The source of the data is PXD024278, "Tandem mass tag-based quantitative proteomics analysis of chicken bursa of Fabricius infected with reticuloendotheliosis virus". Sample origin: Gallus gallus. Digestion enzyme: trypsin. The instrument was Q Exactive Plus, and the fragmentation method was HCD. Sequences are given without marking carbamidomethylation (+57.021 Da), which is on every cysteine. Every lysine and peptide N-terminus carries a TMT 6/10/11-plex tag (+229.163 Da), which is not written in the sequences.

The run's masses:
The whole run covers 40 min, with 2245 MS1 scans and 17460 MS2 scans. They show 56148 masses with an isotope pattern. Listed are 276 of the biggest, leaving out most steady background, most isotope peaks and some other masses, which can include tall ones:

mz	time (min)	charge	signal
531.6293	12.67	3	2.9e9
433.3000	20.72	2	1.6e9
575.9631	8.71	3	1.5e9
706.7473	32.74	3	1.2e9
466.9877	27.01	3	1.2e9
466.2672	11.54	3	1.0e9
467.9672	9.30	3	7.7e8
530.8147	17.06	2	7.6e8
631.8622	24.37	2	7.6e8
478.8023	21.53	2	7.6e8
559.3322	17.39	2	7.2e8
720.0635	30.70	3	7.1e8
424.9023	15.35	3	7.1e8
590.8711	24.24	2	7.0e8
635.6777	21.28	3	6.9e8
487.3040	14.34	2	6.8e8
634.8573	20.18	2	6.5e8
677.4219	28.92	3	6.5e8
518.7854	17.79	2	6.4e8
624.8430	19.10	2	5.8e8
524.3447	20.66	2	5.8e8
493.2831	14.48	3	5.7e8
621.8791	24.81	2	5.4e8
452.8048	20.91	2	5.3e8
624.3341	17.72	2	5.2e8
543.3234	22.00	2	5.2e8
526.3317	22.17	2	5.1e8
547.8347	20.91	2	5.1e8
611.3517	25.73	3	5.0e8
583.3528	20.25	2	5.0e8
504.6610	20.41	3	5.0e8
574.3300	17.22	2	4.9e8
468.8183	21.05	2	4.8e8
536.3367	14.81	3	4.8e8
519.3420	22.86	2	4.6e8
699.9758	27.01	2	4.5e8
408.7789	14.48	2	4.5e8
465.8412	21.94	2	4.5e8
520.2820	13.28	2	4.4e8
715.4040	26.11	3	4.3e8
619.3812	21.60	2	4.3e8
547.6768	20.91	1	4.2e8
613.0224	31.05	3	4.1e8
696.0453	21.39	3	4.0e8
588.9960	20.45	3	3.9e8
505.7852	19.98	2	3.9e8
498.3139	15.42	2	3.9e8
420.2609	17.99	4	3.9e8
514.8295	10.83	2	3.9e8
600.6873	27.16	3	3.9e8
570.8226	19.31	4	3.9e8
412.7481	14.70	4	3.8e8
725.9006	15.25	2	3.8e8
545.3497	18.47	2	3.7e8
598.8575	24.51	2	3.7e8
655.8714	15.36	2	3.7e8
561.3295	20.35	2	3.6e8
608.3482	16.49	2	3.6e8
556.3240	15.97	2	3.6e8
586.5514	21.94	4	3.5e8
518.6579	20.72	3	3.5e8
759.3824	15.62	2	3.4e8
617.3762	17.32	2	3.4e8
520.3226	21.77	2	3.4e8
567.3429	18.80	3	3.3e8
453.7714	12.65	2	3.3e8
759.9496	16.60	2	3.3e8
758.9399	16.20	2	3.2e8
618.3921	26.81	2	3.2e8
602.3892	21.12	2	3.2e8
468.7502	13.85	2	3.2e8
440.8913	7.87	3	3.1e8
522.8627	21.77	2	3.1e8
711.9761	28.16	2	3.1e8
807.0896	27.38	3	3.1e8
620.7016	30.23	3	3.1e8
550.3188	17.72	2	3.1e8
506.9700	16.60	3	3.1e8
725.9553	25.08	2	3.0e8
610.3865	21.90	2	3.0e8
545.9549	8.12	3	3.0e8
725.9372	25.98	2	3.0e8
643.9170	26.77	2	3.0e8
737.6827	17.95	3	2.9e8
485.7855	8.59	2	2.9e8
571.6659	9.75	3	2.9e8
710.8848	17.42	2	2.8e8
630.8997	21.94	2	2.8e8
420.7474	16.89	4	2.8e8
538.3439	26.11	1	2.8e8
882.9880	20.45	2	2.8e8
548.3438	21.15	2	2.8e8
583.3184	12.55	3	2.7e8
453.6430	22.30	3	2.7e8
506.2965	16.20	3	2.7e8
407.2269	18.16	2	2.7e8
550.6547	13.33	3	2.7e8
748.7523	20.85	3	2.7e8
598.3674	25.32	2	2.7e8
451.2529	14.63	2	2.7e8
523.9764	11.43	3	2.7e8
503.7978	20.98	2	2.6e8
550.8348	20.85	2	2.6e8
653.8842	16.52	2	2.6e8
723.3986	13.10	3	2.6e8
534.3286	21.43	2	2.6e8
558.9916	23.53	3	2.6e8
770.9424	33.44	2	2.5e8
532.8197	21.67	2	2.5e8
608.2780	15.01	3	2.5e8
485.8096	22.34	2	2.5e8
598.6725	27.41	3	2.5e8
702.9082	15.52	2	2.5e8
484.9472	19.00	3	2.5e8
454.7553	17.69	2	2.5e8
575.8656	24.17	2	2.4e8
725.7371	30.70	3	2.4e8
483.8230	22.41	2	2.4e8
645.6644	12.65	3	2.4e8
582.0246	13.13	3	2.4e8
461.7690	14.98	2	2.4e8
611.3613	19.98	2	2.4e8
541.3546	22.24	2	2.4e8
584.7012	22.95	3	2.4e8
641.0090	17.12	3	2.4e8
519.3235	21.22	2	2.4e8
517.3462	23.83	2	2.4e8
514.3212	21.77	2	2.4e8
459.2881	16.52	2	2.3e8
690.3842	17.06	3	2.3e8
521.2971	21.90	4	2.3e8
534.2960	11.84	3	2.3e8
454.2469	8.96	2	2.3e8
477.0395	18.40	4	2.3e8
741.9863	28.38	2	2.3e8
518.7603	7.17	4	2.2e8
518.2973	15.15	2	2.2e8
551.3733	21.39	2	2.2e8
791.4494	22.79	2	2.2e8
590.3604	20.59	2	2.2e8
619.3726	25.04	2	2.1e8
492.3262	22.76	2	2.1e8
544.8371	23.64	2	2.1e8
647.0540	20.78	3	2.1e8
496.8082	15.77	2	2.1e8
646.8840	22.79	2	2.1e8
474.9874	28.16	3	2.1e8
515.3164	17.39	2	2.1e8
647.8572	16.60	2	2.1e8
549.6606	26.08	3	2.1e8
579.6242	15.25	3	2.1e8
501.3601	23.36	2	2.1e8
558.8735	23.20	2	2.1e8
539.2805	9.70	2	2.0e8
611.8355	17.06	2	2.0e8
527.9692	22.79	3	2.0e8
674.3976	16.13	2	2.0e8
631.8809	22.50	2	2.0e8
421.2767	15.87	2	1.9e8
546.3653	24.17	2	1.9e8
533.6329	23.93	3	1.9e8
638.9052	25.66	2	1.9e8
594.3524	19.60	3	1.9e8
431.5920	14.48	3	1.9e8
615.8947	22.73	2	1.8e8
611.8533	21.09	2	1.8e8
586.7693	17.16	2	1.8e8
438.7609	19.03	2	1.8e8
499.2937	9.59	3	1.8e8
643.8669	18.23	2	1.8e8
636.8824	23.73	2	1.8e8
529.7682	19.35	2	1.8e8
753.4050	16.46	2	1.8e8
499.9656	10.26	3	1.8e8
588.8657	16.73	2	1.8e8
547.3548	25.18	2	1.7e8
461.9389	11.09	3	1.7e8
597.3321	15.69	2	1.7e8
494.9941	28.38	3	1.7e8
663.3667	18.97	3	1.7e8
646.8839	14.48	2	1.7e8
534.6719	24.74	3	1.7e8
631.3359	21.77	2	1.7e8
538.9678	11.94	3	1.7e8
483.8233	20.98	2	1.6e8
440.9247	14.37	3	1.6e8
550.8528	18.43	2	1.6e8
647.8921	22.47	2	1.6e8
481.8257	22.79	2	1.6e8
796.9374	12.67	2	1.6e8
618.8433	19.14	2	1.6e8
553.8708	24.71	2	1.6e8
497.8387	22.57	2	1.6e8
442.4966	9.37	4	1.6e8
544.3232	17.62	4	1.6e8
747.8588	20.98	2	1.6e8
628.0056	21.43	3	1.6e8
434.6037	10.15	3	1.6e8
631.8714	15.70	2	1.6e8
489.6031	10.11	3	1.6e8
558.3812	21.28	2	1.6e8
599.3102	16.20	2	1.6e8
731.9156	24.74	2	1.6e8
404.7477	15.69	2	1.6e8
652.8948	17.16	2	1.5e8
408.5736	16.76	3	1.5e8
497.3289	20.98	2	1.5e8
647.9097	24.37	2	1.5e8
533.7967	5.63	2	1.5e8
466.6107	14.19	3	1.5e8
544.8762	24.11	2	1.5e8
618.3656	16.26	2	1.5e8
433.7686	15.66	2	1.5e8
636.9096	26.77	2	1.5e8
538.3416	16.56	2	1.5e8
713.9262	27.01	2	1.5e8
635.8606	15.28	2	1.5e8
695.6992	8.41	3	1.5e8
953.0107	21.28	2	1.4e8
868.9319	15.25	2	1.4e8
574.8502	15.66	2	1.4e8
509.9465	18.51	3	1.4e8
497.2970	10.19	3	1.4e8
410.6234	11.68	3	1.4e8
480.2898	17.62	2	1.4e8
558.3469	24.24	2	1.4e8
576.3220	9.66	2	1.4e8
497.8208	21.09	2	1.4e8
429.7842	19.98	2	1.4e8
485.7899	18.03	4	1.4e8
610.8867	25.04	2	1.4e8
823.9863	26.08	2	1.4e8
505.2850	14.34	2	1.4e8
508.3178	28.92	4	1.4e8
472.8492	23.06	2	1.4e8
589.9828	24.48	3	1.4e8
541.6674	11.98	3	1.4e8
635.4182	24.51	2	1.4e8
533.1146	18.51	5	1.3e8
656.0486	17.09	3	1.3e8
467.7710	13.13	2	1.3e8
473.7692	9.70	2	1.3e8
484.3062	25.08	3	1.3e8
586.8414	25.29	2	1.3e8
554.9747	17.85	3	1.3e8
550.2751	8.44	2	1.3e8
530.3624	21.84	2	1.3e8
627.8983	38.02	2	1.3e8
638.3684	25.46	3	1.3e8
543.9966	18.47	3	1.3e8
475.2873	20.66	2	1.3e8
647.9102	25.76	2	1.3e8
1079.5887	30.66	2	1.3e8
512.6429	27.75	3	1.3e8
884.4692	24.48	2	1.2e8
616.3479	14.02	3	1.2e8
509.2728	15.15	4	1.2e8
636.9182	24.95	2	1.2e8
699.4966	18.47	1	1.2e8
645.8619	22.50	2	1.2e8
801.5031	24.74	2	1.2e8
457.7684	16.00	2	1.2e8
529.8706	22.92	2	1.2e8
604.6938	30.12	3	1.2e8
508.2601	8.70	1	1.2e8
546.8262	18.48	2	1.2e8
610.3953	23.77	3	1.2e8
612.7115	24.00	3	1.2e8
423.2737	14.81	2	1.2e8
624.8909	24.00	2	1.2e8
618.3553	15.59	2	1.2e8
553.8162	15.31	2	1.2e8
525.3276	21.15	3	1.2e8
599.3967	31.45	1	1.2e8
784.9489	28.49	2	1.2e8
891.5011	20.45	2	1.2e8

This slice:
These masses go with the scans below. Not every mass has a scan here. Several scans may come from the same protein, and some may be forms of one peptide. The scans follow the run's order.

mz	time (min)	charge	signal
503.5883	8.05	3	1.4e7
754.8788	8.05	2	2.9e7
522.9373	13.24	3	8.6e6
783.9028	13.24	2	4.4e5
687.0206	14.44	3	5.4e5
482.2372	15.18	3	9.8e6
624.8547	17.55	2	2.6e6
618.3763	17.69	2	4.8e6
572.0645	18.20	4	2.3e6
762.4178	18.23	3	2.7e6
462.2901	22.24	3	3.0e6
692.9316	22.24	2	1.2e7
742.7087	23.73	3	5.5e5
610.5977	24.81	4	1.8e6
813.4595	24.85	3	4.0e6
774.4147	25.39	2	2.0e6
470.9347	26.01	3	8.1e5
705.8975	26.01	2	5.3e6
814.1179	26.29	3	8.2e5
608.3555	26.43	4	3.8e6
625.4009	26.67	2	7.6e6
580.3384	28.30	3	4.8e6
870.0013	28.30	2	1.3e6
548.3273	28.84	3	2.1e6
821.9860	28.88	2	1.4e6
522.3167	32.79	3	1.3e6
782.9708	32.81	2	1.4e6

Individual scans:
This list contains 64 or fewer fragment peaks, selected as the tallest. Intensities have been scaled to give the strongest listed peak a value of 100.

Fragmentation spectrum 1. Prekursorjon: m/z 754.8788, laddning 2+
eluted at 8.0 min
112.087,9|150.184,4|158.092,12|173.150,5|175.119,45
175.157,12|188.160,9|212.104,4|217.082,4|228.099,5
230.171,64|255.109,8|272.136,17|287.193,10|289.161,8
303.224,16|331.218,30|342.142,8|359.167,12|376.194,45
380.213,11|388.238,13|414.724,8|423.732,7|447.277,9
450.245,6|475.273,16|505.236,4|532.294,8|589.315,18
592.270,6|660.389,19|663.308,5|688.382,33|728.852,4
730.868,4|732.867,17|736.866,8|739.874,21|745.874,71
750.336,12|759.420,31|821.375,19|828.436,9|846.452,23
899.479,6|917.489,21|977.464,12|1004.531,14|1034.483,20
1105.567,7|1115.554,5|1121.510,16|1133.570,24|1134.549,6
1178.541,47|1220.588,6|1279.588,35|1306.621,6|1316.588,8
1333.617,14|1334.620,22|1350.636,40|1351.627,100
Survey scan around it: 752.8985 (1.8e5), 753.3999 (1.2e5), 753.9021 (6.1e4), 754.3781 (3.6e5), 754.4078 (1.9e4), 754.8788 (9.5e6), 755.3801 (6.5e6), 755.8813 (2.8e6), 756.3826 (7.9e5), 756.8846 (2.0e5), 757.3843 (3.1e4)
Fragment matches: parent-H2O++ at 745.874; intact tag at 230.171; y13 at 1178.541; y3 at 376.194; y1 at 175.119; b6 at 688.382; b7 at 759.420; b1 at 331.218; b11 at 1133.570; b8 at 846.452; b9 at 917.489; y11 at 1034.483; a6 at 660.389; y8 at 821.375; b5 at 589.315; y2-NH3 at 272.136; a1 at 303.224; b3 at 475.273; y12 at 1121.510; b10 at 1004.531; b2 at 388.238; y7 at 750.336; y1-NH3 at 158.092; y3-NH3 at 359.167; y10 at 977.464; Imm-R-NH3 at 112.087; b8-H2O at 828.436; a3 at 447.277; y2 at 289.161; b4 at 532.294; a11 at 1105.567; b12 at 1220.588; b9-H2O at 899.479; y5 at 592.270; y6 at 663.308; b11-H2O at 1115.554; y4 at 505.236; internal SE at 217.082
Call: TGSGGVASASESNR [99%]
Protein: Splicing factor 3A subunit 2 (SF3A2, Q66VY4)

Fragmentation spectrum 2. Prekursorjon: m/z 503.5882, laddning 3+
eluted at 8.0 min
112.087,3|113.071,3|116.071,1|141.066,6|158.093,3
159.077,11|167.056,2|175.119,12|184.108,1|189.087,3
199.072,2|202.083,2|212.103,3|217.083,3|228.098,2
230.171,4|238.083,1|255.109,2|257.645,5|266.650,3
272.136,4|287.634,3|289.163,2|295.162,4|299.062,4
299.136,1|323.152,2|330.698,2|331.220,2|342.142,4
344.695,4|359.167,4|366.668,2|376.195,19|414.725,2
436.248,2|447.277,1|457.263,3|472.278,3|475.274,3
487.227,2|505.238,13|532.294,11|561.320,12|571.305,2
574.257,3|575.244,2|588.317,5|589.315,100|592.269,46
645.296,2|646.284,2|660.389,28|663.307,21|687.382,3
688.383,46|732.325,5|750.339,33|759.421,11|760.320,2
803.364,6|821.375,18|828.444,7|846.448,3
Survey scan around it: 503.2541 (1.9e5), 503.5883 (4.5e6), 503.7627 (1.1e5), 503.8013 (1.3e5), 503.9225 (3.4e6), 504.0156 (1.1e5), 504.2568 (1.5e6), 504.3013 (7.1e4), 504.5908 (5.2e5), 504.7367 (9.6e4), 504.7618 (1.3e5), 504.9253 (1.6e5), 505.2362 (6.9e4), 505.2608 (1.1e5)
Same neutral mass as scan 1, at another charge and at about the same time. The peaks in common include that scan's y1, y2, y3, y4, y5, y6, y7 and y8.
Fragment matches: b5 at 589.315; b6 at 688.383; y5 at 592.269; y7 at 750.339; a6 at 660.389; y6 at 663.307; y3 at 376.195; y8 at 821.375; y4 at 505.238; a5 at 561.320; y1 at 175.119; internal AS at 159.077; b4 at 532.294; b7 at 759.421; b8-H2O at 828.444; y8-H2O at 803.364; internal AS-H2O at 141.066; y7-H2O at 732.325; y3-NH3 at 359.167; intact tag at 230.171; y2-NH3 at 272.136; y1-NH3 at 158.093; y5-H2O++ at 287.634; Imm-R-NH3 at 112.087; internal SE at 217.083; b3 at 475.274; y5-H2O at 574.257; b3-H2O at 457.263; internal SE-CO at 189.087; b8 at 846.448; b1 at 331.220; y5-NH3 at 575.244; y6-H2O at 645.296; y7-H2O++ at 366.668; b5-H2O at 571.305; y6-H2O++ at 323.152; internal SN at 202.083; y2 at 289.163; y4-H2O at 487.227; internal SE-H2O at 199.072; y6-NH3 at 646.284; a3 at 447.277
Call: TGSGGVASASESNR [99%]
Protein: Splicing factor 3A subunit 2 (SF3A2, Q66VY4)

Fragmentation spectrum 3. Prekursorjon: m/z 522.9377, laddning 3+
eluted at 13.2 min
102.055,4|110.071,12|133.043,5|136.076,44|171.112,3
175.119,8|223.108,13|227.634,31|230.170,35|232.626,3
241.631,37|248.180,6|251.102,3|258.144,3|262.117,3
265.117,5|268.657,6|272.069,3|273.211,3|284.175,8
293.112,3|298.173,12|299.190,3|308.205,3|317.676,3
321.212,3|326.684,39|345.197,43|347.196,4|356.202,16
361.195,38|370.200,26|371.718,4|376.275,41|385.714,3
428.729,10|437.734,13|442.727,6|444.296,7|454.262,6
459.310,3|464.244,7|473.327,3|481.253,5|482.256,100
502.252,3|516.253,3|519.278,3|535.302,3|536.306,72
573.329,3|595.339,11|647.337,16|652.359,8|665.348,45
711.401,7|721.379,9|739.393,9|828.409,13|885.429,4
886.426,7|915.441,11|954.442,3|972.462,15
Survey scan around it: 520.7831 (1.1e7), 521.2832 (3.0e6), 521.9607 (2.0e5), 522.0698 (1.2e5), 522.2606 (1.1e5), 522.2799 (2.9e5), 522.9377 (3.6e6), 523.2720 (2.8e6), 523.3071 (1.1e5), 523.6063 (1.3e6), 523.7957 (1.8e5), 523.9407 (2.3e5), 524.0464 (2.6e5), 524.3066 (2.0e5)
Fragment matches: b2 at 482.256; y2 at 536.306; y3 at 665.348; Imm-Y at 136.076; b1 at 345.197; y1 at 376.275; b4++ at 326.684; b5-H2O++ at 361.195; b2++ at 241.631; intact tag at 230.170; b5++ at 370.200; y3-H2O at 647.337; y6 at 972.462; y4 at 828.409; internal SY-CO at 223.108; b3++ at 298.173; Imm-H at 110.071; y5 at 915.441; b3 at 595.339; b5 at 739.393; b5-H2O at 721.379; b4 at 652.359; b2-H2O at 464.244; a5 at 711.401; a2 at 454.262; b6-H2O++ at 442.727; y2++ at 268.657; internal YE-CO at 265.117; Imm-C(cam) at 133.043; Imm-E at 102.055; b6-NH3 at 885.429; b7++ at 516.253; internal YE at 293.112; internal LG at 171.112; internal SY at 251.102; y2-NH3 at 519.278; b4-H2O++ at 317.676; internal LGS at 258.144; b2-H2O++ at 232.626
Call: N[+0.9840]HLGSYECK [99%]
Protein: Splicing factor 3A subunit 2 (SF3A2, Q66VY4)

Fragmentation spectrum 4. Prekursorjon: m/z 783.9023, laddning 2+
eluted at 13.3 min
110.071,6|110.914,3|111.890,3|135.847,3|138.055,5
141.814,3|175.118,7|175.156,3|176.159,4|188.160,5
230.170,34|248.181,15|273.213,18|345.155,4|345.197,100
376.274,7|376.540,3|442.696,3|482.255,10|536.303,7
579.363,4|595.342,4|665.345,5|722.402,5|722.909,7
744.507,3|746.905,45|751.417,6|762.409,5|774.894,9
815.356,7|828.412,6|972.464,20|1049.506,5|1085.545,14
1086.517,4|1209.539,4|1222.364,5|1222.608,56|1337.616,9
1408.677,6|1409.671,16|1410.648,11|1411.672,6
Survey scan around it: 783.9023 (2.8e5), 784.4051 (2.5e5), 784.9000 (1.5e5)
Same neutral mass as scan 3, in a different charge state and at about the same time. The peaks in common include scan 3's b1, b2, b3, y1, y2, y3, y4 and y6.
Fragment matches: b1 at 345.197; y8 at 1222.608; intact tag at 230.170; y6 at 972.464; y7 at 1085.545; b2 at 482.255; parent-H2O++ at 774.894; y1 at 376.274; y2 at 536.303; y4 at 828.412; Imm-H at 110.071; y3 at 665.345; b3 at 595.342
Call: N[+0.9840]HLGSYECK [99%]
Protein: Splicing factor 3A subunit 2 (SF3A2, Q66VY4)

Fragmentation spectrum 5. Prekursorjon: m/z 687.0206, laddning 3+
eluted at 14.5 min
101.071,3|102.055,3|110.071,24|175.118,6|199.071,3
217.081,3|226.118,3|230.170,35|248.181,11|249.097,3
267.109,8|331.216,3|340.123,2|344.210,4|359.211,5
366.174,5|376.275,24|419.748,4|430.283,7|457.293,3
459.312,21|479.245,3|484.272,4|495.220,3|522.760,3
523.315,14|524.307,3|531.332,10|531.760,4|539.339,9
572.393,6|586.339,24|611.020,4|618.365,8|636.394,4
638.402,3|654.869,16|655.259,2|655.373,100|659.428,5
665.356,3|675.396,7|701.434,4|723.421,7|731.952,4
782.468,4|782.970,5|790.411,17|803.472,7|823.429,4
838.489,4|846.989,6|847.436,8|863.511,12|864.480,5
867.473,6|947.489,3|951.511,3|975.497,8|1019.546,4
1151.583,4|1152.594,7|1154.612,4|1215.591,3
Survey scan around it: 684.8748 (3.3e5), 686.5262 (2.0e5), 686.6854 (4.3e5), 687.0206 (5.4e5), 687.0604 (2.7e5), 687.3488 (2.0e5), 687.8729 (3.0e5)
Fragment matches: intact tag at 230.170; y1 at 376.275; y2-CH4SO at 459.312; b6 at 790.411; y2 at 523.315; b3 at 531.332; b7 at 847.436; b8 at 975.497; b4 at 618.365; b5 at 675.396; y4 at 723.421; b2 at 430.283; y3-CH4SO at 572.393; y6 at 867.473; y4-CH4SO at 659.428; y3 at 636.394; Imm-Q at 101.071; Imm-E at 102.055; parent-CH4SO+++ at 665.356; b1 at 331.216
Call: TVTSGDGQSEGSSLM[+15.9949]K picked at isotope +1 [99%]
Protein: Oxidation resistance protein 1 (OXR1, A0A8V0YI40)

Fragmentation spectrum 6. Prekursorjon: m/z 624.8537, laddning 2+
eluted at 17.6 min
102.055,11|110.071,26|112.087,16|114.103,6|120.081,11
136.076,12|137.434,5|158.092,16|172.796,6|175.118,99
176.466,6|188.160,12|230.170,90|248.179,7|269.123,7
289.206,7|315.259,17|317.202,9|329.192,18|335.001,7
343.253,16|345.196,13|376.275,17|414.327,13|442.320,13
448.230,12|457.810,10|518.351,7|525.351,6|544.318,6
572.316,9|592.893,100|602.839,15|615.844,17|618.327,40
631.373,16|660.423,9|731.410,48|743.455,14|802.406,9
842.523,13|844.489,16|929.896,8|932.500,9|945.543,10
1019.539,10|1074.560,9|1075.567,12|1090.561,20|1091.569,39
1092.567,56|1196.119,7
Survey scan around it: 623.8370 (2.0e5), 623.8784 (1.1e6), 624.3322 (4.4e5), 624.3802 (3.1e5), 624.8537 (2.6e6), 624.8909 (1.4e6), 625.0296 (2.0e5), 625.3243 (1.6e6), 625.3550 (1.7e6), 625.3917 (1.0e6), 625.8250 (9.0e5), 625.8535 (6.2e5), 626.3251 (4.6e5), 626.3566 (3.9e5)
Fragment matches: y1 at 175.118; intact tag at 230.170; b5 at 731.410; b4 at 618.327; parent-H2O++ at 615.844; y1-NH3 at 158.092; b6 at 844.489; y5 at 631.373; Imm-R-NH3 at 112.087; Imm-E at 102.055; b7 at 945.543; b1 at 317.202; y8 at 932.500; a1 at 289.206
Call: STAELLTER [99%]
Protein: Cingulin (CGN, A0A8V1A6N2)

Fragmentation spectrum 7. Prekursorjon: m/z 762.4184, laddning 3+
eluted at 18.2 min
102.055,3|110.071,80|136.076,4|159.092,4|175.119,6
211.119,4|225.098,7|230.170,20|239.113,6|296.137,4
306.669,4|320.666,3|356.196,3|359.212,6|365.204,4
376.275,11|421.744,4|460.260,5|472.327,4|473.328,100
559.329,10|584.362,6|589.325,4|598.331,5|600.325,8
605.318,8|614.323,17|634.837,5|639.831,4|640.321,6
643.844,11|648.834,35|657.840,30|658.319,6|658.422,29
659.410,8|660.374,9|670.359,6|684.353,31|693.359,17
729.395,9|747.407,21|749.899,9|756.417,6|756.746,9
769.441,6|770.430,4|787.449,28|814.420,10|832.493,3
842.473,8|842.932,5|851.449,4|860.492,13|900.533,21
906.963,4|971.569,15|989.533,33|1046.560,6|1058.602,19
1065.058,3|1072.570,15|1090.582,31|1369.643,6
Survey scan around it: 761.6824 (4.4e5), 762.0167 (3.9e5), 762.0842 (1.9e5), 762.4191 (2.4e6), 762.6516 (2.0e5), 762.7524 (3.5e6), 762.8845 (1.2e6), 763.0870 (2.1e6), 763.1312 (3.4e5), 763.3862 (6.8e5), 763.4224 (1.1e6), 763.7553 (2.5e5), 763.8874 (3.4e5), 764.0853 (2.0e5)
Fragment matches: y2 at 473.328; Imm-H at 110.071; b10-H2O++ at 648.834; b7 at 989.533; b11-H2O++ at 684.353; b8 at 1090.582; b10++ at 657.840; y5 at 787.449; y6 at 900.533; b5 at 747.407; intact tag at 230.170; y8 at 1058.602; b11++ at 693.359; b9++ at 614.323; y7 at 971.569; b8-H2O at 1072.570; b6 at 860.492; y1 at 376.275; b3 at 559.329; b13++ at 814.420; b5-H2O at 729.395; parent-NH3+++ at 756.746; b4 at 660.374; b12++ at 749.899; b9-H2O++ at 605.318; b6-H2O at 842.473; internal HS at 225.098; internal TH at 239.113; b1 at 359.212; y3-NH3 at 584.362; parent-H2O+++ at 756.417; y5-H2O at 769.441; b14++ at 842.932; b2 at 460.260; y9++ at 598.331; b15++ at 906.963; internal TH-CO at 211.119; internal HSA at 296.137; y5-NH3 at 770.430; y9-H2O++ at 589.325; Imm-E at 102.055; a6 at 832.493
Call: ETVTSIETHSALEGQPK [99%]
Protein: TP53-binding protein 1 (TP53BP1, A0A8V0X611)

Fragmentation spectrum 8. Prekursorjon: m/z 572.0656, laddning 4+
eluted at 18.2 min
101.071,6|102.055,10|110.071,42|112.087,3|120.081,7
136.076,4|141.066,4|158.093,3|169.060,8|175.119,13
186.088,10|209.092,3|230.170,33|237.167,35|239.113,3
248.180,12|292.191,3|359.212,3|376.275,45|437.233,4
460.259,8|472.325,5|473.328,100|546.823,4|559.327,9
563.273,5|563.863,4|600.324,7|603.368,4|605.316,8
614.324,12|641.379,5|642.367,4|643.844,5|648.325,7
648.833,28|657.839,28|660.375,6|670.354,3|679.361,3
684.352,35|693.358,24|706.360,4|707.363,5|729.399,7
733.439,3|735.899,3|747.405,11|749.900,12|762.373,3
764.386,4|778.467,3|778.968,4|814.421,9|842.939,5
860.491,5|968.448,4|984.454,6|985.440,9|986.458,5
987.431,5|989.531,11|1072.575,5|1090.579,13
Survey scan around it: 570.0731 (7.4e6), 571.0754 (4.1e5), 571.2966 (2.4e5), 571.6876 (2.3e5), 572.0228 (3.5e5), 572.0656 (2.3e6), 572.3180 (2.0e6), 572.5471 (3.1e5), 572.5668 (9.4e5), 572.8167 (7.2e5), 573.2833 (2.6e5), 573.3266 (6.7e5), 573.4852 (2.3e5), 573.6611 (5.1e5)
Same neutral mass as scan 7, in a different charge state and at about the same time. The peaks in common include scan 7's b9++, b10++, b11++, b12++, b13++, b14++, y1 and y2.
Fragment matches: y2 at 473.328; y1 at 376.275; Imm-H at 110.071; y2++ at 237.167; b11-H2O++ at 684.352; intact tag at 230.170; b10++ at 657.839; b10-H2O++ at 648.833; b11++ at 693.358; b8 at 1090.579; b12++ at 749.900; b9++ at 614.324; b5 at 747.405; b7 at 989.531; internal GQ at 186.088; Imm-E at 102.055; b13++ at 814.421; b3 at 559.327; b2 at 460.259; b9-H2O++ at 605.316; b5-H2O at 729.399; Imm-Q at 101.071; b4 at 660.375; y4-NH3 at 641.379; b14++ at 842.939; b6 at 860.491; b8-H2O at 1072.575; b4-H2O at 642.367; internal GQ-CO at 158.093; b1 at 359.212; internal TH at 239.113
Call: ETVTSIETHSALEGQPK [99%]
Protein: TP53-binding protein 1 (TP53BP1, A0A8V0X611)

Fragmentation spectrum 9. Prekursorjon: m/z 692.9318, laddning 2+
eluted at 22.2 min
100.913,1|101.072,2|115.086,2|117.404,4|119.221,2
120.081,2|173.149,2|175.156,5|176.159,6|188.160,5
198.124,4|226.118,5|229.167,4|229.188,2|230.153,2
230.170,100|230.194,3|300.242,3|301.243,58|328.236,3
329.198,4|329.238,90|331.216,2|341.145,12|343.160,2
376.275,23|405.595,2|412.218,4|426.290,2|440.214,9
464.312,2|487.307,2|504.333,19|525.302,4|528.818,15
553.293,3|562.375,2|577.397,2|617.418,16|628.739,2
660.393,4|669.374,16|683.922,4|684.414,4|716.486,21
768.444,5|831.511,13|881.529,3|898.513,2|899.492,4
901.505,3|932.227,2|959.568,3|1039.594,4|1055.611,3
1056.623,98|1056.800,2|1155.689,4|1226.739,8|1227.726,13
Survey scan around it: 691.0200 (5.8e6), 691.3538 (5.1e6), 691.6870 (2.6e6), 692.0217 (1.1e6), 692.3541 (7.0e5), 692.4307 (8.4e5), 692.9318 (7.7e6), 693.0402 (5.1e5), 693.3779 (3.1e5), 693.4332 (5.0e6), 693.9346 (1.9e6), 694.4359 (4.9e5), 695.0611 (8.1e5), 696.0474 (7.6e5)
Fragment matches: intact tag at 230.170; y7 at 1056.623; b1 at 329.238; a1 at 301.243; y1 at 376.275; y4 at 716.486; y2 at 504.333; b4 at 669.374; y3 at 617.418; y7++ at 528.818; y5 at 831.511; internal PQD at 341.145; internal PQDV at 440.214; b5 at 768.444; internal PQ at 226.118; y7-NH3 at 1039.594; parent-NH3++ at 684.414; internal PQ-CO at 198.124; parent-H2O++ at 683.922; internal PQDVL at 553.293; b6 at 881.529; y6 at 959.568; y2-NH3 at 487.307; internal QDV at 343.160; b2 at 426.290; Imm-Q at 101.072
Call: VPQDVLQK [99%]
Protein: Selenide, water dikinase 1 (SEPHS1, A0A8V0XGX5)

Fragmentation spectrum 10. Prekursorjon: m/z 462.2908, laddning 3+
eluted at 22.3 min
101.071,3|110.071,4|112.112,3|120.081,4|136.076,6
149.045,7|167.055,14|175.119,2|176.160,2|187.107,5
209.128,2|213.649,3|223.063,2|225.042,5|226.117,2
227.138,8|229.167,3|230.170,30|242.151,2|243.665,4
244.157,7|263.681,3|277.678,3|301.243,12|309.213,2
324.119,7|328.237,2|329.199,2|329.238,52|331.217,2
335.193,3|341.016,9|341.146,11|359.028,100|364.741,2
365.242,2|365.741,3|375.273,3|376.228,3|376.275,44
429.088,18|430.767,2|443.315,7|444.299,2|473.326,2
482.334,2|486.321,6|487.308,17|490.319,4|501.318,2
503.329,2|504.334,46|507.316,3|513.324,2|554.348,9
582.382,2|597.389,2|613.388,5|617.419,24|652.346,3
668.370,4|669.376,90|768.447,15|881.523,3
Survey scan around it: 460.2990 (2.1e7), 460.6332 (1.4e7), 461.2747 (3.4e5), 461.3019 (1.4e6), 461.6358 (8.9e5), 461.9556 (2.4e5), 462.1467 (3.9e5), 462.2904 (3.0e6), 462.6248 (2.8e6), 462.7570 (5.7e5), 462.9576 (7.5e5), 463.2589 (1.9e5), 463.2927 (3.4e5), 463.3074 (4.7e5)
The same neutral mass as scan 9, in a different charge state and at about the same time. Shared peaks include that scan's b1, b4, b5, b6, y1, y2 and y3.
Fragment matches: b4 at 669.376; b1 at 329.238; y2 at 504.334; y1 at 376.275; intact tag at 230.170; y3 at 617.419; y2-NH3 at 487.308; b5 at 768.447; a1 at 301.243; internal PQD at 341.146; b3 at 554.348; y2-NH3++ at 244.157; y2-H2O at 486.321; Imm-Q at 101.071; b4-NH3 at 652.346; b6 at 881.523; y3++ at 309.213; internal PQ at 226.117; internal LQ at 242.151
Call: VPQDVLQK [99%]
Protein: Selenide, water dikinase 1 (SEPHS1, A0A8V0XGX5)

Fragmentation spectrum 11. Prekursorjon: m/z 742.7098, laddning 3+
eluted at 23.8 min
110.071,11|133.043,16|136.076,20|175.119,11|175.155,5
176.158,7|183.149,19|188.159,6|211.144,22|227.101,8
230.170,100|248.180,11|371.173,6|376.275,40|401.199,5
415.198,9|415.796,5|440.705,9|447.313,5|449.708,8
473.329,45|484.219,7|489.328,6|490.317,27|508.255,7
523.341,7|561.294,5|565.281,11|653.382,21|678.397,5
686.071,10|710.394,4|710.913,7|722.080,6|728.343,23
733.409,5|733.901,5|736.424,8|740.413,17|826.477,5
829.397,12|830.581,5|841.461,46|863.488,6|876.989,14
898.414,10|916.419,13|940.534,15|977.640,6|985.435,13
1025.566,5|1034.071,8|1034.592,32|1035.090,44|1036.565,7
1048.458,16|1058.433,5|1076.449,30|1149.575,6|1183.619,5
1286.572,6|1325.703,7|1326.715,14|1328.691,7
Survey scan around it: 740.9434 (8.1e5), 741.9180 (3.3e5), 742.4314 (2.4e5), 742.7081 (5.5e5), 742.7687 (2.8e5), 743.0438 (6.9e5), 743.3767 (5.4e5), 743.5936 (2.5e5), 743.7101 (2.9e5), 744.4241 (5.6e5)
Fragment matches: intact tag at 230.170; y5 at 841.461; y1 at 376.275; b7 at 1076.449; y2 at 490.317; b4 at 728.343; y3 at 653.382; Imm-Y at 136.076; y4 at 740.413; Imm-C(cam) at 133.043; a7 at 1048.458; y6 at 940.534; b6 at 916.419; b5 at 829.397; b3 at 565.281; b6-H2O at 898.414; b2 at 508.255; b9 at 1286.572; internal CPL at 371.173; b7-H2O at 1058.433
Call: YDGYTSCPLVTSYNK [99%]
Protein: Sulfide:quinone oxidoreductase, mitochondrial (SQOR, A0A8V0YSC1)

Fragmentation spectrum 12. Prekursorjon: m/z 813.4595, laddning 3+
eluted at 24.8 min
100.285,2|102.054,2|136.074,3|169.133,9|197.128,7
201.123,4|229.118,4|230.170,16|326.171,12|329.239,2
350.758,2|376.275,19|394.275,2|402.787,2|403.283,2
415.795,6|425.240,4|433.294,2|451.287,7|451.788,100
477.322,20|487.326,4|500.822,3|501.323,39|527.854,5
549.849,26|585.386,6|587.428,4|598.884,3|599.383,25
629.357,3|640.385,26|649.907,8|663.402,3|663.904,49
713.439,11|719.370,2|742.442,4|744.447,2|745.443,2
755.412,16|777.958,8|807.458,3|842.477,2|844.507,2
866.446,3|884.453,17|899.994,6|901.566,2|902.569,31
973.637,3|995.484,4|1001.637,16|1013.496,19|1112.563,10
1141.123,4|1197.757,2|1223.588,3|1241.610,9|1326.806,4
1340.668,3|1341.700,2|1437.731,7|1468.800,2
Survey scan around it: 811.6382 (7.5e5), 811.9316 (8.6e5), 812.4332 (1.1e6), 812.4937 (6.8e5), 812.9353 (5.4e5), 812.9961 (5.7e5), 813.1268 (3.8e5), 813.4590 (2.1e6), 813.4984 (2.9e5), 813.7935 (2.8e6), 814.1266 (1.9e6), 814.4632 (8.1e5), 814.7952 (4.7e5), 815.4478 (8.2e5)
Fragment matches: b4++ at 451.788; b8++ at 663.904; b5++ at 501.323; b4 at 902.569; b6++ at 549.849; y3 at 640.385; b7++ at 599.383; y2 at 477.322; y6 at 1013.496; y1 at 376.275; y5 at 884.453; b5 at 1001.637; intact tag at 230.170; y4 at 755.412; internal PVE at 326.171; b9++ at 713.439; y7 at 1112.563; internal VP-CO at 169.133; y8 at 1241.610; b10++ at 777.958; internal VP at 197.128; y10 at 1437.731; b12++ at 899.994; internal VE at 229.118; internal VPVE at 425.240; y6-H2O at 995.484; b8 at 1326.806; b1 at 587.428; internal LS at 201.123; Imm-Y at 136.074; y5-H2O at 866.446; y9 at 1340.668; y8-H2O at 1223.588; parent-H2O+++ at 807.458; a5 at 973.637; b7 at 1197.757; b11++ at 842.477; b3++ at 394.275; y10++ at 719.370; b2++ at 350.758; Imm-E at 102.054
Call: KLSDVPVEVEEDYTK [99%]
Protein: Ribonuclease H2 subunit B (RNASEH2B, A0A8V0XEJ9)

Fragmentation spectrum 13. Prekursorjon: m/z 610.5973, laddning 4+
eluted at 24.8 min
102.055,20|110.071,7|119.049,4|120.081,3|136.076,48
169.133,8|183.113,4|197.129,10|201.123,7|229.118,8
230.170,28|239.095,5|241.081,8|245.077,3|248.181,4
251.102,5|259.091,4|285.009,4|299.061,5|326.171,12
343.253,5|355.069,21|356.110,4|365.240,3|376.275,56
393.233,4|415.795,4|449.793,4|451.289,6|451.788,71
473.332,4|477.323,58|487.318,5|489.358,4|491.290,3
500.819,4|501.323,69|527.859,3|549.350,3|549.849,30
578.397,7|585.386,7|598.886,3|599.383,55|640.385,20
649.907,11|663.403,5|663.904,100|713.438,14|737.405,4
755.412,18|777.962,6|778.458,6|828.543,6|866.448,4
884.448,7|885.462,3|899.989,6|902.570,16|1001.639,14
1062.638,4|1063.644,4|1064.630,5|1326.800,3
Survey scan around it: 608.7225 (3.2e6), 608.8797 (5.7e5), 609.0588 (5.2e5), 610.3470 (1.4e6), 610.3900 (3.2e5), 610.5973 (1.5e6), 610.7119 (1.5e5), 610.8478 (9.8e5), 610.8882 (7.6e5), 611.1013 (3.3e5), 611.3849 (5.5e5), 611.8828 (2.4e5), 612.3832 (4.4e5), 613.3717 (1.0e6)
Fragment matches: b8++ at 663.904; b4++ at 451.788; b5++ at 501.323; y2 at 477.323; y1 at 376.275; b7++ at 599.383; Imm-Y at 136.076; b6++ at 549.849; intact tag at 230.170; Imm-E at 102.055; y3 at 640.385; y4 at 755.412; b4 at 902.570; b5 at 1001.639; b9++ at 713.438; internal PVE at 326.171; internal VP at 197.129; internal EE-H2O at 241.081; internal VP-CO at 169.133; internal VE at 229.118; y5 at 884.448; internal LS at 201.123; b12++ at 899.989; b10++ iso1 at 778.458; b10++ at 777.962; internal EE at 259.091; y4-H2O at 737.405; y5-H2O at 866.448; internal LS-H2O at 183.113; internal ED at 245.077; b8 at 1326.800
Call: KLSDVPVEVEEDYTK picked at isotope +1 [99%]
Protein: Ribonuclease H2 subunit B (RNASEH2B, A0A8V0XEJ9)

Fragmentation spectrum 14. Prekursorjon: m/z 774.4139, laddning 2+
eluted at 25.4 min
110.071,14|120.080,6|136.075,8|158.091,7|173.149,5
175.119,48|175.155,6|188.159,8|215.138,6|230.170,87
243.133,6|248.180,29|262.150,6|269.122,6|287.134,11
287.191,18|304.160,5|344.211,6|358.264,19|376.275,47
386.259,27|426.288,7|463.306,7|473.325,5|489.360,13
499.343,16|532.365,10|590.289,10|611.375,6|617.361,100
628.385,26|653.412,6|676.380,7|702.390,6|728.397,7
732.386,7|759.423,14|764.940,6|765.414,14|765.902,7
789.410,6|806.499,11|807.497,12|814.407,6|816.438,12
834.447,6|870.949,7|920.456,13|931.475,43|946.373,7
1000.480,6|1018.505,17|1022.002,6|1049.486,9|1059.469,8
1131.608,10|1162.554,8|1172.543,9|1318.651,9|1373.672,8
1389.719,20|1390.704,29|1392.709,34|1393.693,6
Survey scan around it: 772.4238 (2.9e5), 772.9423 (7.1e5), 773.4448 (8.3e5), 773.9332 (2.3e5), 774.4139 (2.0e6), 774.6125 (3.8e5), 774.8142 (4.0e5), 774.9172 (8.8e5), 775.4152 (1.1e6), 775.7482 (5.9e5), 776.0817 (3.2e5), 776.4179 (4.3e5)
Fragment matches: b4 at 617.361; intact tag at 230.170; y1 at 175.119; y10 at 931.475; y11 at 1018.505; parent-H2O++ at 765.414; y2-NH3 at 287.134; parent-NH3++ at 765.902; b6-NH3 at 728.397; y1-NH3 at 158.091; y11-H2O at 1000.480; y2 at 304.160
Call: SGRSGARSGGAAER [50%]
Protein: ERI1 exoribonuclease family member 2 (ERI2, A0A8V0Z4I7), if the peptide is right

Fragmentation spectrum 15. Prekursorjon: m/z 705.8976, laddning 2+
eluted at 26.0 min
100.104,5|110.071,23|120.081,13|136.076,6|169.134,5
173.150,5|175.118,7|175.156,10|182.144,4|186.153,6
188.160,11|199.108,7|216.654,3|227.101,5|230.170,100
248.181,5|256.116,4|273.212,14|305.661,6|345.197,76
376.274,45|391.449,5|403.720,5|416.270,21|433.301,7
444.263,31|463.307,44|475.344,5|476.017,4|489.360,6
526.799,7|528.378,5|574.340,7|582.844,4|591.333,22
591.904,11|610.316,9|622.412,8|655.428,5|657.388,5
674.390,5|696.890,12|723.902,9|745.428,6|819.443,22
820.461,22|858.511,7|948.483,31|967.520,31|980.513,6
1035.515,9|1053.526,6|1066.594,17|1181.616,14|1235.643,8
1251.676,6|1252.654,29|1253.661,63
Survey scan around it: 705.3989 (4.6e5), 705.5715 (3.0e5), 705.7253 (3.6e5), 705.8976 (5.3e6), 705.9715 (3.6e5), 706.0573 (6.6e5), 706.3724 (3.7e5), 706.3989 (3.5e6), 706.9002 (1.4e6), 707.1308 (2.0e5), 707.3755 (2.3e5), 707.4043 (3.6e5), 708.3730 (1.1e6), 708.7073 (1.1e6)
Fragment matches: intact tag at 230.170; b1 at 345.197; y1 at 376.274; y2 at 463.307; b2 at 444.263; y6 at 967.520; b6 at 948.483; b3 at 591.333; b5 at 819.443; y5 at 820.461; a2 at 416.270; y7 at 1066.594; Imm-F at 120.081; parent-H2O++ at 696.890; b7 at 1035.515; y3-H2O at 574.340
Call: DVFDLESK [99%]
Protein: Probable ATP-dependent RNA helicase DDX10 (DDX10, Q5ZJF6)

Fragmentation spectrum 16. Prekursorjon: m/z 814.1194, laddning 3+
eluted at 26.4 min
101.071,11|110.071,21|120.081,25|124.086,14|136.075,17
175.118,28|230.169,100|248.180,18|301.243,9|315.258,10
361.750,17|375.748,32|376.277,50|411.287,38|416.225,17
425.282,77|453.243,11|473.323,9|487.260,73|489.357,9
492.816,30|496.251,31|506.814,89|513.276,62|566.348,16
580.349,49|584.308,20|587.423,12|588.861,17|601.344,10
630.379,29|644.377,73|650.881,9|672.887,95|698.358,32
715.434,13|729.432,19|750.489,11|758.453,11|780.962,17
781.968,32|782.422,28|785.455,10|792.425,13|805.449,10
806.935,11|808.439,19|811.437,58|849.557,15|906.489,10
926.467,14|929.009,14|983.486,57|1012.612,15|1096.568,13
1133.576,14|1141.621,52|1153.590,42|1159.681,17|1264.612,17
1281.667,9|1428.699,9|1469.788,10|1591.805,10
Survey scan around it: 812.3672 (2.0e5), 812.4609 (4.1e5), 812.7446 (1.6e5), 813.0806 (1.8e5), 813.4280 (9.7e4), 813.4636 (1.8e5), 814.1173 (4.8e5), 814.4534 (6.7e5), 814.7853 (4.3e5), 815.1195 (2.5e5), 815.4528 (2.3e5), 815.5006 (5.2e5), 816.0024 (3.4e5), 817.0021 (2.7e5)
Fragment matches: intact tag at 230.169; b7++ at 672.887; b4++ at 506.814; b3++ at 425.282; b6++ at 644.377; y5 at 513.276; y8 at 811.437; y10 at 983.486; b5++ at 580.349; y12 at 1153.590; y7 at 698.358; b2++ at 375.748; y5-NH3 at 496.251; y1 at 175.118; Imm-F at 120.081; y6 at 584.308; b8++ at 729.432; parent-NH3+++ at 808.439; y4 at 416.225; b5 at 1159.681; y13-NH3 at 1264.612; Imm-Y at 136.075; b3 at 849.557; b4 at 1012.612; b12++ at 929.009; y9 at 926.467; y11 at 1096.568; b1 at 587.423; Imm-Q at 101.071; b10-NH3++ at 806.935; b2 at 750.489; y14 at 1428.699; y13 at 1281.667
Call: KYVYFQGIGDINAPPGSR [99%]
Protein: RNA polymerase II subunit A C-terminal domain phosphatase (CTDP1, A0A8V0Y1D0)

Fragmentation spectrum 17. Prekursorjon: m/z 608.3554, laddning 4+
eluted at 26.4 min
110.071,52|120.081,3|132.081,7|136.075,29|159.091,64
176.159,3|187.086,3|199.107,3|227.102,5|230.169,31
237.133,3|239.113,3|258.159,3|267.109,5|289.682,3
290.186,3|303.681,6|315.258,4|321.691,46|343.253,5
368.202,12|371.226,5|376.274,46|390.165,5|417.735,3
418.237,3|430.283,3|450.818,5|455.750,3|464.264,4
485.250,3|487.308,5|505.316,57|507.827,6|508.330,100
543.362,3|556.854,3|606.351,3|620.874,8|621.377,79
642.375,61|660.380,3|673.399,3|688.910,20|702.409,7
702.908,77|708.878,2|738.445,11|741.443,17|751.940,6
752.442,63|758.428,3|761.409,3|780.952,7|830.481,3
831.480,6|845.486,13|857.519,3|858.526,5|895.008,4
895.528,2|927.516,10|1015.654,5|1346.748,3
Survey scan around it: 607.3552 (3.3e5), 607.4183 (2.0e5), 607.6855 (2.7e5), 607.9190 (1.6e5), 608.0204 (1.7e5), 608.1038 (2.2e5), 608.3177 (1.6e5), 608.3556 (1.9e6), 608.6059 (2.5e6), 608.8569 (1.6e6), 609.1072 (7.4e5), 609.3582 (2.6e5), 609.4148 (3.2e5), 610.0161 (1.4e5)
Fragment matches: b5++ at 508.330; b7++ at 621.377; b8++ at 702.908; Imm-W at 159.091; b9++ at 752.442; y3 at 642.375; y2 at 505.316; Imm-H at 110.071; y1 at 376.274; y3++ at 321.691; intact tag at 230.169; Imm-Y at 136.075; y4 at 741.443; b10++ at 845.486; y5 at 927.516; y2-H2O at 487.308; internal PEY at 390.165; internal PE at 227.102; y4++ at 371.226; b4++ at 450.818; internal HE at 267.109; b1 at 343.253; b5 at 1015.654; b11++ at 895.008; y5++ at 464.264; a1 at 315.258; b6++ at 556.854; internal VH at 237.133; internal HE-CO at 239.113; y5-NH3++ at 455.750; b2 at 430.283; internal PE-CO at 199.107
Call: LSLKDPEYVWVHEK [99%]
Protein: Probable ATP-dependent RNA helicase DDX10 (DDX10, Q5ZJF6)

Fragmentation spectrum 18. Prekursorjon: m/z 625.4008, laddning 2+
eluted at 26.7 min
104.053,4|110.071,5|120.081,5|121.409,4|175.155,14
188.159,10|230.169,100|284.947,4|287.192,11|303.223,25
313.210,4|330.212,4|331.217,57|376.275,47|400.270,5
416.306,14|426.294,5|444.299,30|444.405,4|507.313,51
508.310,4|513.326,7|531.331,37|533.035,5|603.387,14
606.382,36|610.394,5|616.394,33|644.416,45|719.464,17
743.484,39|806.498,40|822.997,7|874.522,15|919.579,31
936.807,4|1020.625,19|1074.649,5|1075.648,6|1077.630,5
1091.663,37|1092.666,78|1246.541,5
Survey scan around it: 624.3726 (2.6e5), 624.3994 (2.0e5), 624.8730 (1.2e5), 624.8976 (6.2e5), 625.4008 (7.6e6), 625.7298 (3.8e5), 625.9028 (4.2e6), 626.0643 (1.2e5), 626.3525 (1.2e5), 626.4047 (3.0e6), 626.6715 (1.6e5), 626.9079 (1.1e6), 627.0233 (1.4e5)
Fragment matches: intact tag at 230.169; b1 at 331.217; y2 at 507.313; y1 at 376.275; b4 at 644.416; y5 at 806.498; b5 at 743.484; b3 at 531.331; y3 at 606.382; parent-H2O++ at 616.394; y6 at 919.579; b2 at 444.299; a1 at 303.223; y4 at 719.464; b6 at 874.522; a2 at 416.306; b3-H2O at 513.326; b2-H2O at 426.294; Imm-M at 104.053
Call: TISLVMK [99%]
Protein: Sulfide:quinone oxidoreductase, mitochondrial (SQOR, A0A8V0YSC1)

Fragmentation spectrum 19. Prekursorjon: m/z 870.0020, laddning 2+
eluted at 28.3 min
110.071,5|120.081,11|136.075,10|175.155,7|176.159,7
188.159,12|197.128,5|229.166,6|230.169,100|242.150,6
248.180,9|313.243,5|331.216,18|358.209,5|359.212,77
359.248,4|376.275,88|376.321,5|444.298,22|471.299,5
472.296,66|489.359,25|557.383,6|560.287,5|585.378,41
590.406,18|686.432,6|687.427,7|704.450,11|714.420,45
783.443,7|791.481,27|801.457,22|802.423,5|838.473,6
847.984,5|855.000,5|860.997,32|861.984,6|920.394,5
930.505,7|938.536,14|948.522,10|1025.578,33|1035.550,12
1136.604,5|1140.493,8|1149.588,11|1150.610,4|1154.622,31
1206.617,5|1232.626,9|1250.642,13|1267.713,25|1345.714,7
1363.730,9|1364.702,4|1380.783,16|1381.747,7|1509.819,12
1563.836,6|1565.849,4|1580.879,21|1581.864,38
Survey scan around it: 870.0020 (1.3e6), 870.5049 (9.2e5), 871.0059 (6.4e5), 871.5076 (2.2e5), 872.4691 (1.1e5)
Fragment matches: intact tag at 230.169; y1 at 376.275; b1 at 359.212; b2 at 472.296; b4 at 714.420; b3 at 585.378; y7 at 1025.578; parent-H2O++ at 860.997; y8 at 1154.622; y5 at 791.481; y9 at 1267.713; y2 at 489.359; b5 at 801.457; a2 at 444.298; y3 at 590.406; a1 at 331.216; y10 at 1380.783; y6 at 938.536; b9 at 1250.642; b7 at 1035.550; b8 at 1149.588; Imm-F at 120.081; y4 at 704.450; b6 at 948.522; b9-H2O at 1232.626; b10 at 1363.730; b10-H2O at 1345.714; b6-H2O at 930.505; b5-H2O at 783.443; y4-NH3 at 687.427; a3 at 557.383; y4-H2O at 686.432; y8-H2O at 1136.604; y1-NH3 at 359.248
Call: EIIESFSNTIK [99%]
Protein: FCH and mu domain containing endocytic adaptor 2 (A0A8V0YRI6)

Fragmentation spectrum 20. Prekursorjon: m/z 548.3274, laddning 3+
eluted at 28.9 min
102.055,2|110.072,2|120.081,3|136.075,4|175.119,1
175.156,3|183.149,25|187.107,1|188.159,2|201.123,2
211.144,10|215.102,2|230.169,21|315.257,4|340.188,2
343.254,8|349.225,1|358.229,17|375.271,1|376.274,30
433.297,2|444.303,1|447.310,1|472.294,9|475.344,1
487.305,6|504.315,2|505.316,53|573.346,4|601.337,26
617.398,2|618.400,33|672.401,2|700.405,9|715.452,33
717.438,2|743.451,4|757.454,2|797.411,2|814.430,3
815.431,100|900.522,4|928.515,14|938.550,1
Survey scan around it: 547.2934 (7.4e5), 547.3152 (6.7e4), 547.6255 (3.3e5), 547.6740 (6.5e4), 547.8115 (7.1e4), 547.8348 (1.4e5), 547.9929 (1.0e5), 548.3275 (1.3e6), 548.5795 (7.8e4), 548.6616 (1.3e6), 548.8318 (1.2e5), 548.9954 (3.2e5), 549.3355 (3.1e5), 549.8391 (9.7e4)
Fragment matches: b5 at 815.431; y2 at 505.316; y4 at 715.452; y3 at 618.400; y1 at 376.274; b3 at 601.337; internal LP-CO at 183.149; intact tag at 230.169; y4++ at 358.229; b6 at 928.515; internal LP at 211.144; b2 at 472.294; b4 at 700.405; b1 at 343.254; y2-H2O at 487.305; a3 at 573.346; a6 at 900.522; a1 at 315.257; Imm-E at 102.055; internal VD at 215.102; internal PLE at 340.188; y4-H2O++ at 349.225; a2 at 444.303; internal VD-CO at 187.107
Call: IEEVDLPLEK [99%]
Protein: Protein arginine N-methyltransferase 3 (PRMT3, A0A8V0ZDB7)

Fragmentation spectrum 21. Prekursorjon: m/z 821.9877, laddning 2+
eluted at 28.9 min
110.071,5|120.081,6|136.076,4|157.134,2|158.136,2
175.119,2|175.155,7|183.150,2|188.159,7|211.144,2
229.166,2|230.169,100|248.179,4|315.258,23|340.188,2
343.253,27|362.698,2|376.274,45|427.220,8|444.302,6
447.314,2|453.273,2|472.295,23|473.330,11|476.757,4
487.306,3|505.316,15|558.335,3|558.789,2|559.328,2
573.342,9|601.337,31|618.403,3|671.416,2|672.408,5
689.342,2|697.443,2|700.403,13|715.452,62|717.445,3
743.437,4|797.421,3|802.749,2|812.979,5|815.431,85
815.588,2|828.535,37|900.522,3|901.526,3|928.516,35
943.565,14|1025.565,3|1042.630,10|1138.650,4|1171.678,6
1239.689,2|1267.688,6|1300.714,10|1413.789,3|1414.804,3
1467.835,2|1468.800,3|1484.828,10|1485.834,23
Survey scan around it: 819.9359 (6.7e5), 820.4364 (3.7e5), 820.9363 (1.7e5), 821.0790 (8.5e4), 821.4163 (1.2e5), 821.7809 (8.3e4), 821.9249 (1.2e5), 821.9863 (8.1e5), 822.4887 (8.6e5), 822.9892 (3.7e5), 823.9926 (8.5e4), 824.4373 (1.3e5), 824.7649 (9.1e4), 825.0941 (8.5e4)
Same neutral mass as scan 20, in a different charge state and at about the same time. Recurring here: scan 20's b3, b4, b5, b6, y1, y2, y3 and y4.
Fragment matches: intact tag at 230.169; b5 at 815.431; y4 at 715.452; y1 at 376.274; y5 at 828.535; b6 at 928.516; b3 at 601.337; b1 at 343.253; a1 at 315.258; b2 at 472.295; y2 at 505.316; y6 at 943.565; b4 at 700.403; y9 at 1300.714; y7 at 1042.630; a3 at 573.342; a2 at 444.302; b9 at 1267.688; y8 at 1171.678; parent-H2O++ at 812.979; a4 at 672.408; b8 at 1138.650; y3 at 618.403; b7 at 1025.565; a6 iso1 at 901.526; a6 at 900.522; b5-H2O at 797.421; y2-H2O at 487.306; y4-H2O at 697.443; internal LP at 211.144; internal LP-CO at 183.150
Call: IEEVDLPLEK [99%]
Protein: Protein arginine N-methyltransferase 3 (PRMT3, A0A8V0ZDB7)

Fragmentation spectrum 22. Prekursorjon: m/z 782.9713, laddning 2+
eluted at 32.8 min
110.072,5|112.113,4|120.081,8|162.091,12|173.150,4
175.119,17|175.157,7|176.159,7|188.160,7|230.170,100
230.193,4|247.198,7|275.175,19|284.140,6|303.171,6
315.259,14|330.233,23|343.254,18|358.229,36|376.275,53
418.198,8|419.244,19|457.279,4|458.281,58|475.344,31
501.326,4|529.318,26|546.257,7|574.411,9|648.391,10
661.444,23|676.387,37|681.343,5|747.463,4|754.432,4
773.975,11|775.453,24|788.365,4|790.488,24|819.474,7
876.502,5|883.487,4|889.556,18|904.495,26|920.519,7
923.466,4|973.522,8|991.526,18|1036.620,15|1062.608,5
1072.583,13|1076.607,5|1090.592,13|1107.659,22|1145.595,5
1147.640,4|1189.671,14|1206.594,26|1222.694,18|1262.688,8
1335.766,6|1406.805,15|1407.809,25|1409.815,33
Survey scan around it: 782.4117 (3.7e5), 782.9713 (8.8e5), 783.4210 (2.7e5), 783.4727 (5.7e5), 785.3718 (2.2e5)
Fragment matches: intact tag at 230.170; b2 at 458.281; y1 at 376.275; b4 at 676.387; y2 at 475.344; b3 at 529.318; b6 at 904.495; y5 at 790.488; b5 at 775.453; y4 at 661.444; y8 at 1107.659; b7 at 991.526; b1 at 343.254; y9 at 1222.694; y6 at 889.556; y7 at 1036.620; b9 at 1189.671; a1 at 315.259; b8 at 1090.592; b8-H2O at 1072.583; a4 at 648.391; y3 at 574.411; b7-H2O at 973.522; Imm-F at 120.081; a6 at 876.502; a8 at 1062.608; a5 at 747.463; a3 at 501.326
Call: LDAFVESVVK [99%]
Protein: V-type proton ATPase subunit C (ATP6V1C1, A0A8V0Y6Z6)

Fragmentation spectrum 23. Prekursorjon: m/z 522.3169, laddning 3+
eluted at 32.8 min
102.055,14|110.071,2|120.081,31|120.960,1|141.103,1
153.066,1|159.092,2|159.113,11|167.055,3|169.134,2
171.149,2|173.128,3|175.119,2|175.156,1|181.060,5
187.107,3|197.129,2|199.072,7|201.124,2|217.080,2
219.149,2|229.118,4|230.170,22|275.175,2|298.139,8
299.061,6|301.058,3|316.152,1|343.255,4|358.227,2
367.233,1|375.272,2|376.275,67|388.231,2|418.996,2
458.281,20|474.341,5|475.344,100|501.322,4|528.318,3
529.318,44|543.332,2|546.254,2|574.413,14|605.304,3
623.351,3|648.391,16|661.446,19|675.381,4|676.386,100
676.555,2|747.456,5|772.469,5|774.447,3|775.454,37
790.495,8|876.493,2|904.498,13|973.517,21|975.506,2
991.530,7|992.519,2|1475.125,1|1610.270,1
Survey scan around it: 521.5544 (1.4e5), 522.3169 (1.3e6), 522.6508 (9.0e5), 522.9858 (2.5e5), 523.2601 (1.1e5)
The same neutral mass as scan 22, at another charge and at about the same time. Recurring here: that scan's b4, b5, b6, b7, y1, y2, y3 and y4.
Fragment matches: y2 at 475.344; b4 at 676.386; y1 at 376.275; b3 at 529.318; b5 at 775.454; Imm-F at 120.081; intact tag at 230.170; b7-H2O at 973.517; b2 at 458.281; y4 at 661.446; a4 at 648.391; Imm-E at 102.055; y3 at 574.413; b6 at 904.498; internal SV-CO at 159.113; internal VES-H2O at 298.139; b7 at 991.530; internal ES-H2O at 199.072; a5 at 747.456; b1 at 343.255; internal VE at 229.118; a3 at 501.322; internal SV at 187.107; internal VE-CO at 201.124; internal ES at 217.080; internal VES at 316.152
Call: LDAFVESVVK [99%]
Protein: V-type proton ATPase subunit C (ATP6V1C1, A0A8V0Y6Z6)

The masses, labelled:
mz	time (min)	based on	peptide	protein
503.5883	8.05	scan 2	TGSGGVASASESNR	SF3A2
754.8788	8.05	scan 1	TGSGGVASASESNR	SF3A2
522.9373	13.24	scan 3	N[+0.9840]HLGSYECK	SF3A2
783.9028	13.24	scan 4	N[+0.9840]HLGSYECK	SF3A2
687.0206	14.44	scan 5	TVTSGDGQSEGSSLM[+15.9949]K picked at isotope +1	OXR1
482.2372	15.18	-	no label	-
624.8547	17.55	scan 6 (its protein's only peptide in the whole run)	STAELLTER	CGN (rests on one peptide)
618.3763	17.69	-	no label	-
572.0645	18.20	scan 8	ETVTSIETHSALEGQPK	TP53BP1
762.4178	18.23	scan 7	ETVTSIETHSALEGQPK	TP53BP1
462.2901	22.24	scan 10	VPQDVLQK	SEPHS1
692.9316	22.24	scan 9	VPQDVLQK	SEPHS1
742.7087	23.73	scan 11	YDGYTSCPLVTSYNK	SQOR
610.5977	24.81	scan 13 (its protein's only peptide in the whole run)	KLSDVPVEVEEDYTK picked at isotope +1	RNASEH2B (rests on one peptide)
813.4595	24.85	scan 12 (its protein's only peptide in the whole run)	KLSDVPVEVEEDYTK	RNASEH2B (rests on one peptide)
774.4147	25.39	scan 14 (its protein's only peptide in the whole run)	SGRSGARSGGAAER (only a guess)	ERI2, if the peptide is right (rests on one peptide)
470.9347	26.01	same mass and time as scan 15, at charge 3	DVFDLESK	DDX10
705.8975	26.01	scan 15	DVFDLESK	DDX10
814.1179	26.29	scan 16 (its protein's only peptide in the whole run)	KYVYFQGIGDINAPPGSR	CTDP1 (rests on one peptide)
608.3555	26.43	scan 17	LSLKDPEYVWVHEK	DDX10
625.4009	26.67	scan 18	TISLVMK	SQOR
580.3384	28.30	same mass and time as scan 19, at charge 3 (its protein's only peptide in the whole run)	EIIESFSNTIK	FCH and mu domain containing endocytic adaptor 2 (A0A8V0YRI6) (rests on one peptide)
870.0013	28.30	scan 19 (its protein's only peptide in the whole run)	EIIESFSNTIK	FCH and mu domain containing endocytic adaptor 2 (A0A8V0YRI6) (rests on one peptide)
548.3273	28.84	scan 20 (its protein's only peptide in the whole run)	IEEVDLPLEK	PRMT3 (rests on one peptide)
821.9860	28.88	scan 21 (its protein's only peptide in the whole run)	IEEVDLPLEK	PRMT3 (rests on one peptide)
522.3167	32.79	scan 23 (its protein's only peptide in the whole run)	LDAFVESVVK	ATP6V1C1 (rests on one peptide)
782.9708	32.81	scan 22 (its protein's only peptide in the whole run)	LDAFVESVVK	ATP6V1C1 (rests on one peptide)

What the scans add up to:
- Scans 1, 2, 3 and 4: 2 peptides of Splicing factor 3A subunit 2 (SF3A2, Q66VY4). These scans cover residues 11-24 and 49-57 of its 315 residues.
- Scans 11 and 18: 2 peptides of Sulfide:quinone oxidoreductase, mitochondrial (SQOR, A0A8V0YSC1). These scans cover residues 364-370 and 378-392 of its 455 residues.
- Scans 15 and 17: 2 peptides of Probable ATP-dependent RNA helicase DDX10 (DDX10, Q5ZJF6). These scans cover residues 270-283 and 645-652 of its 875 residues.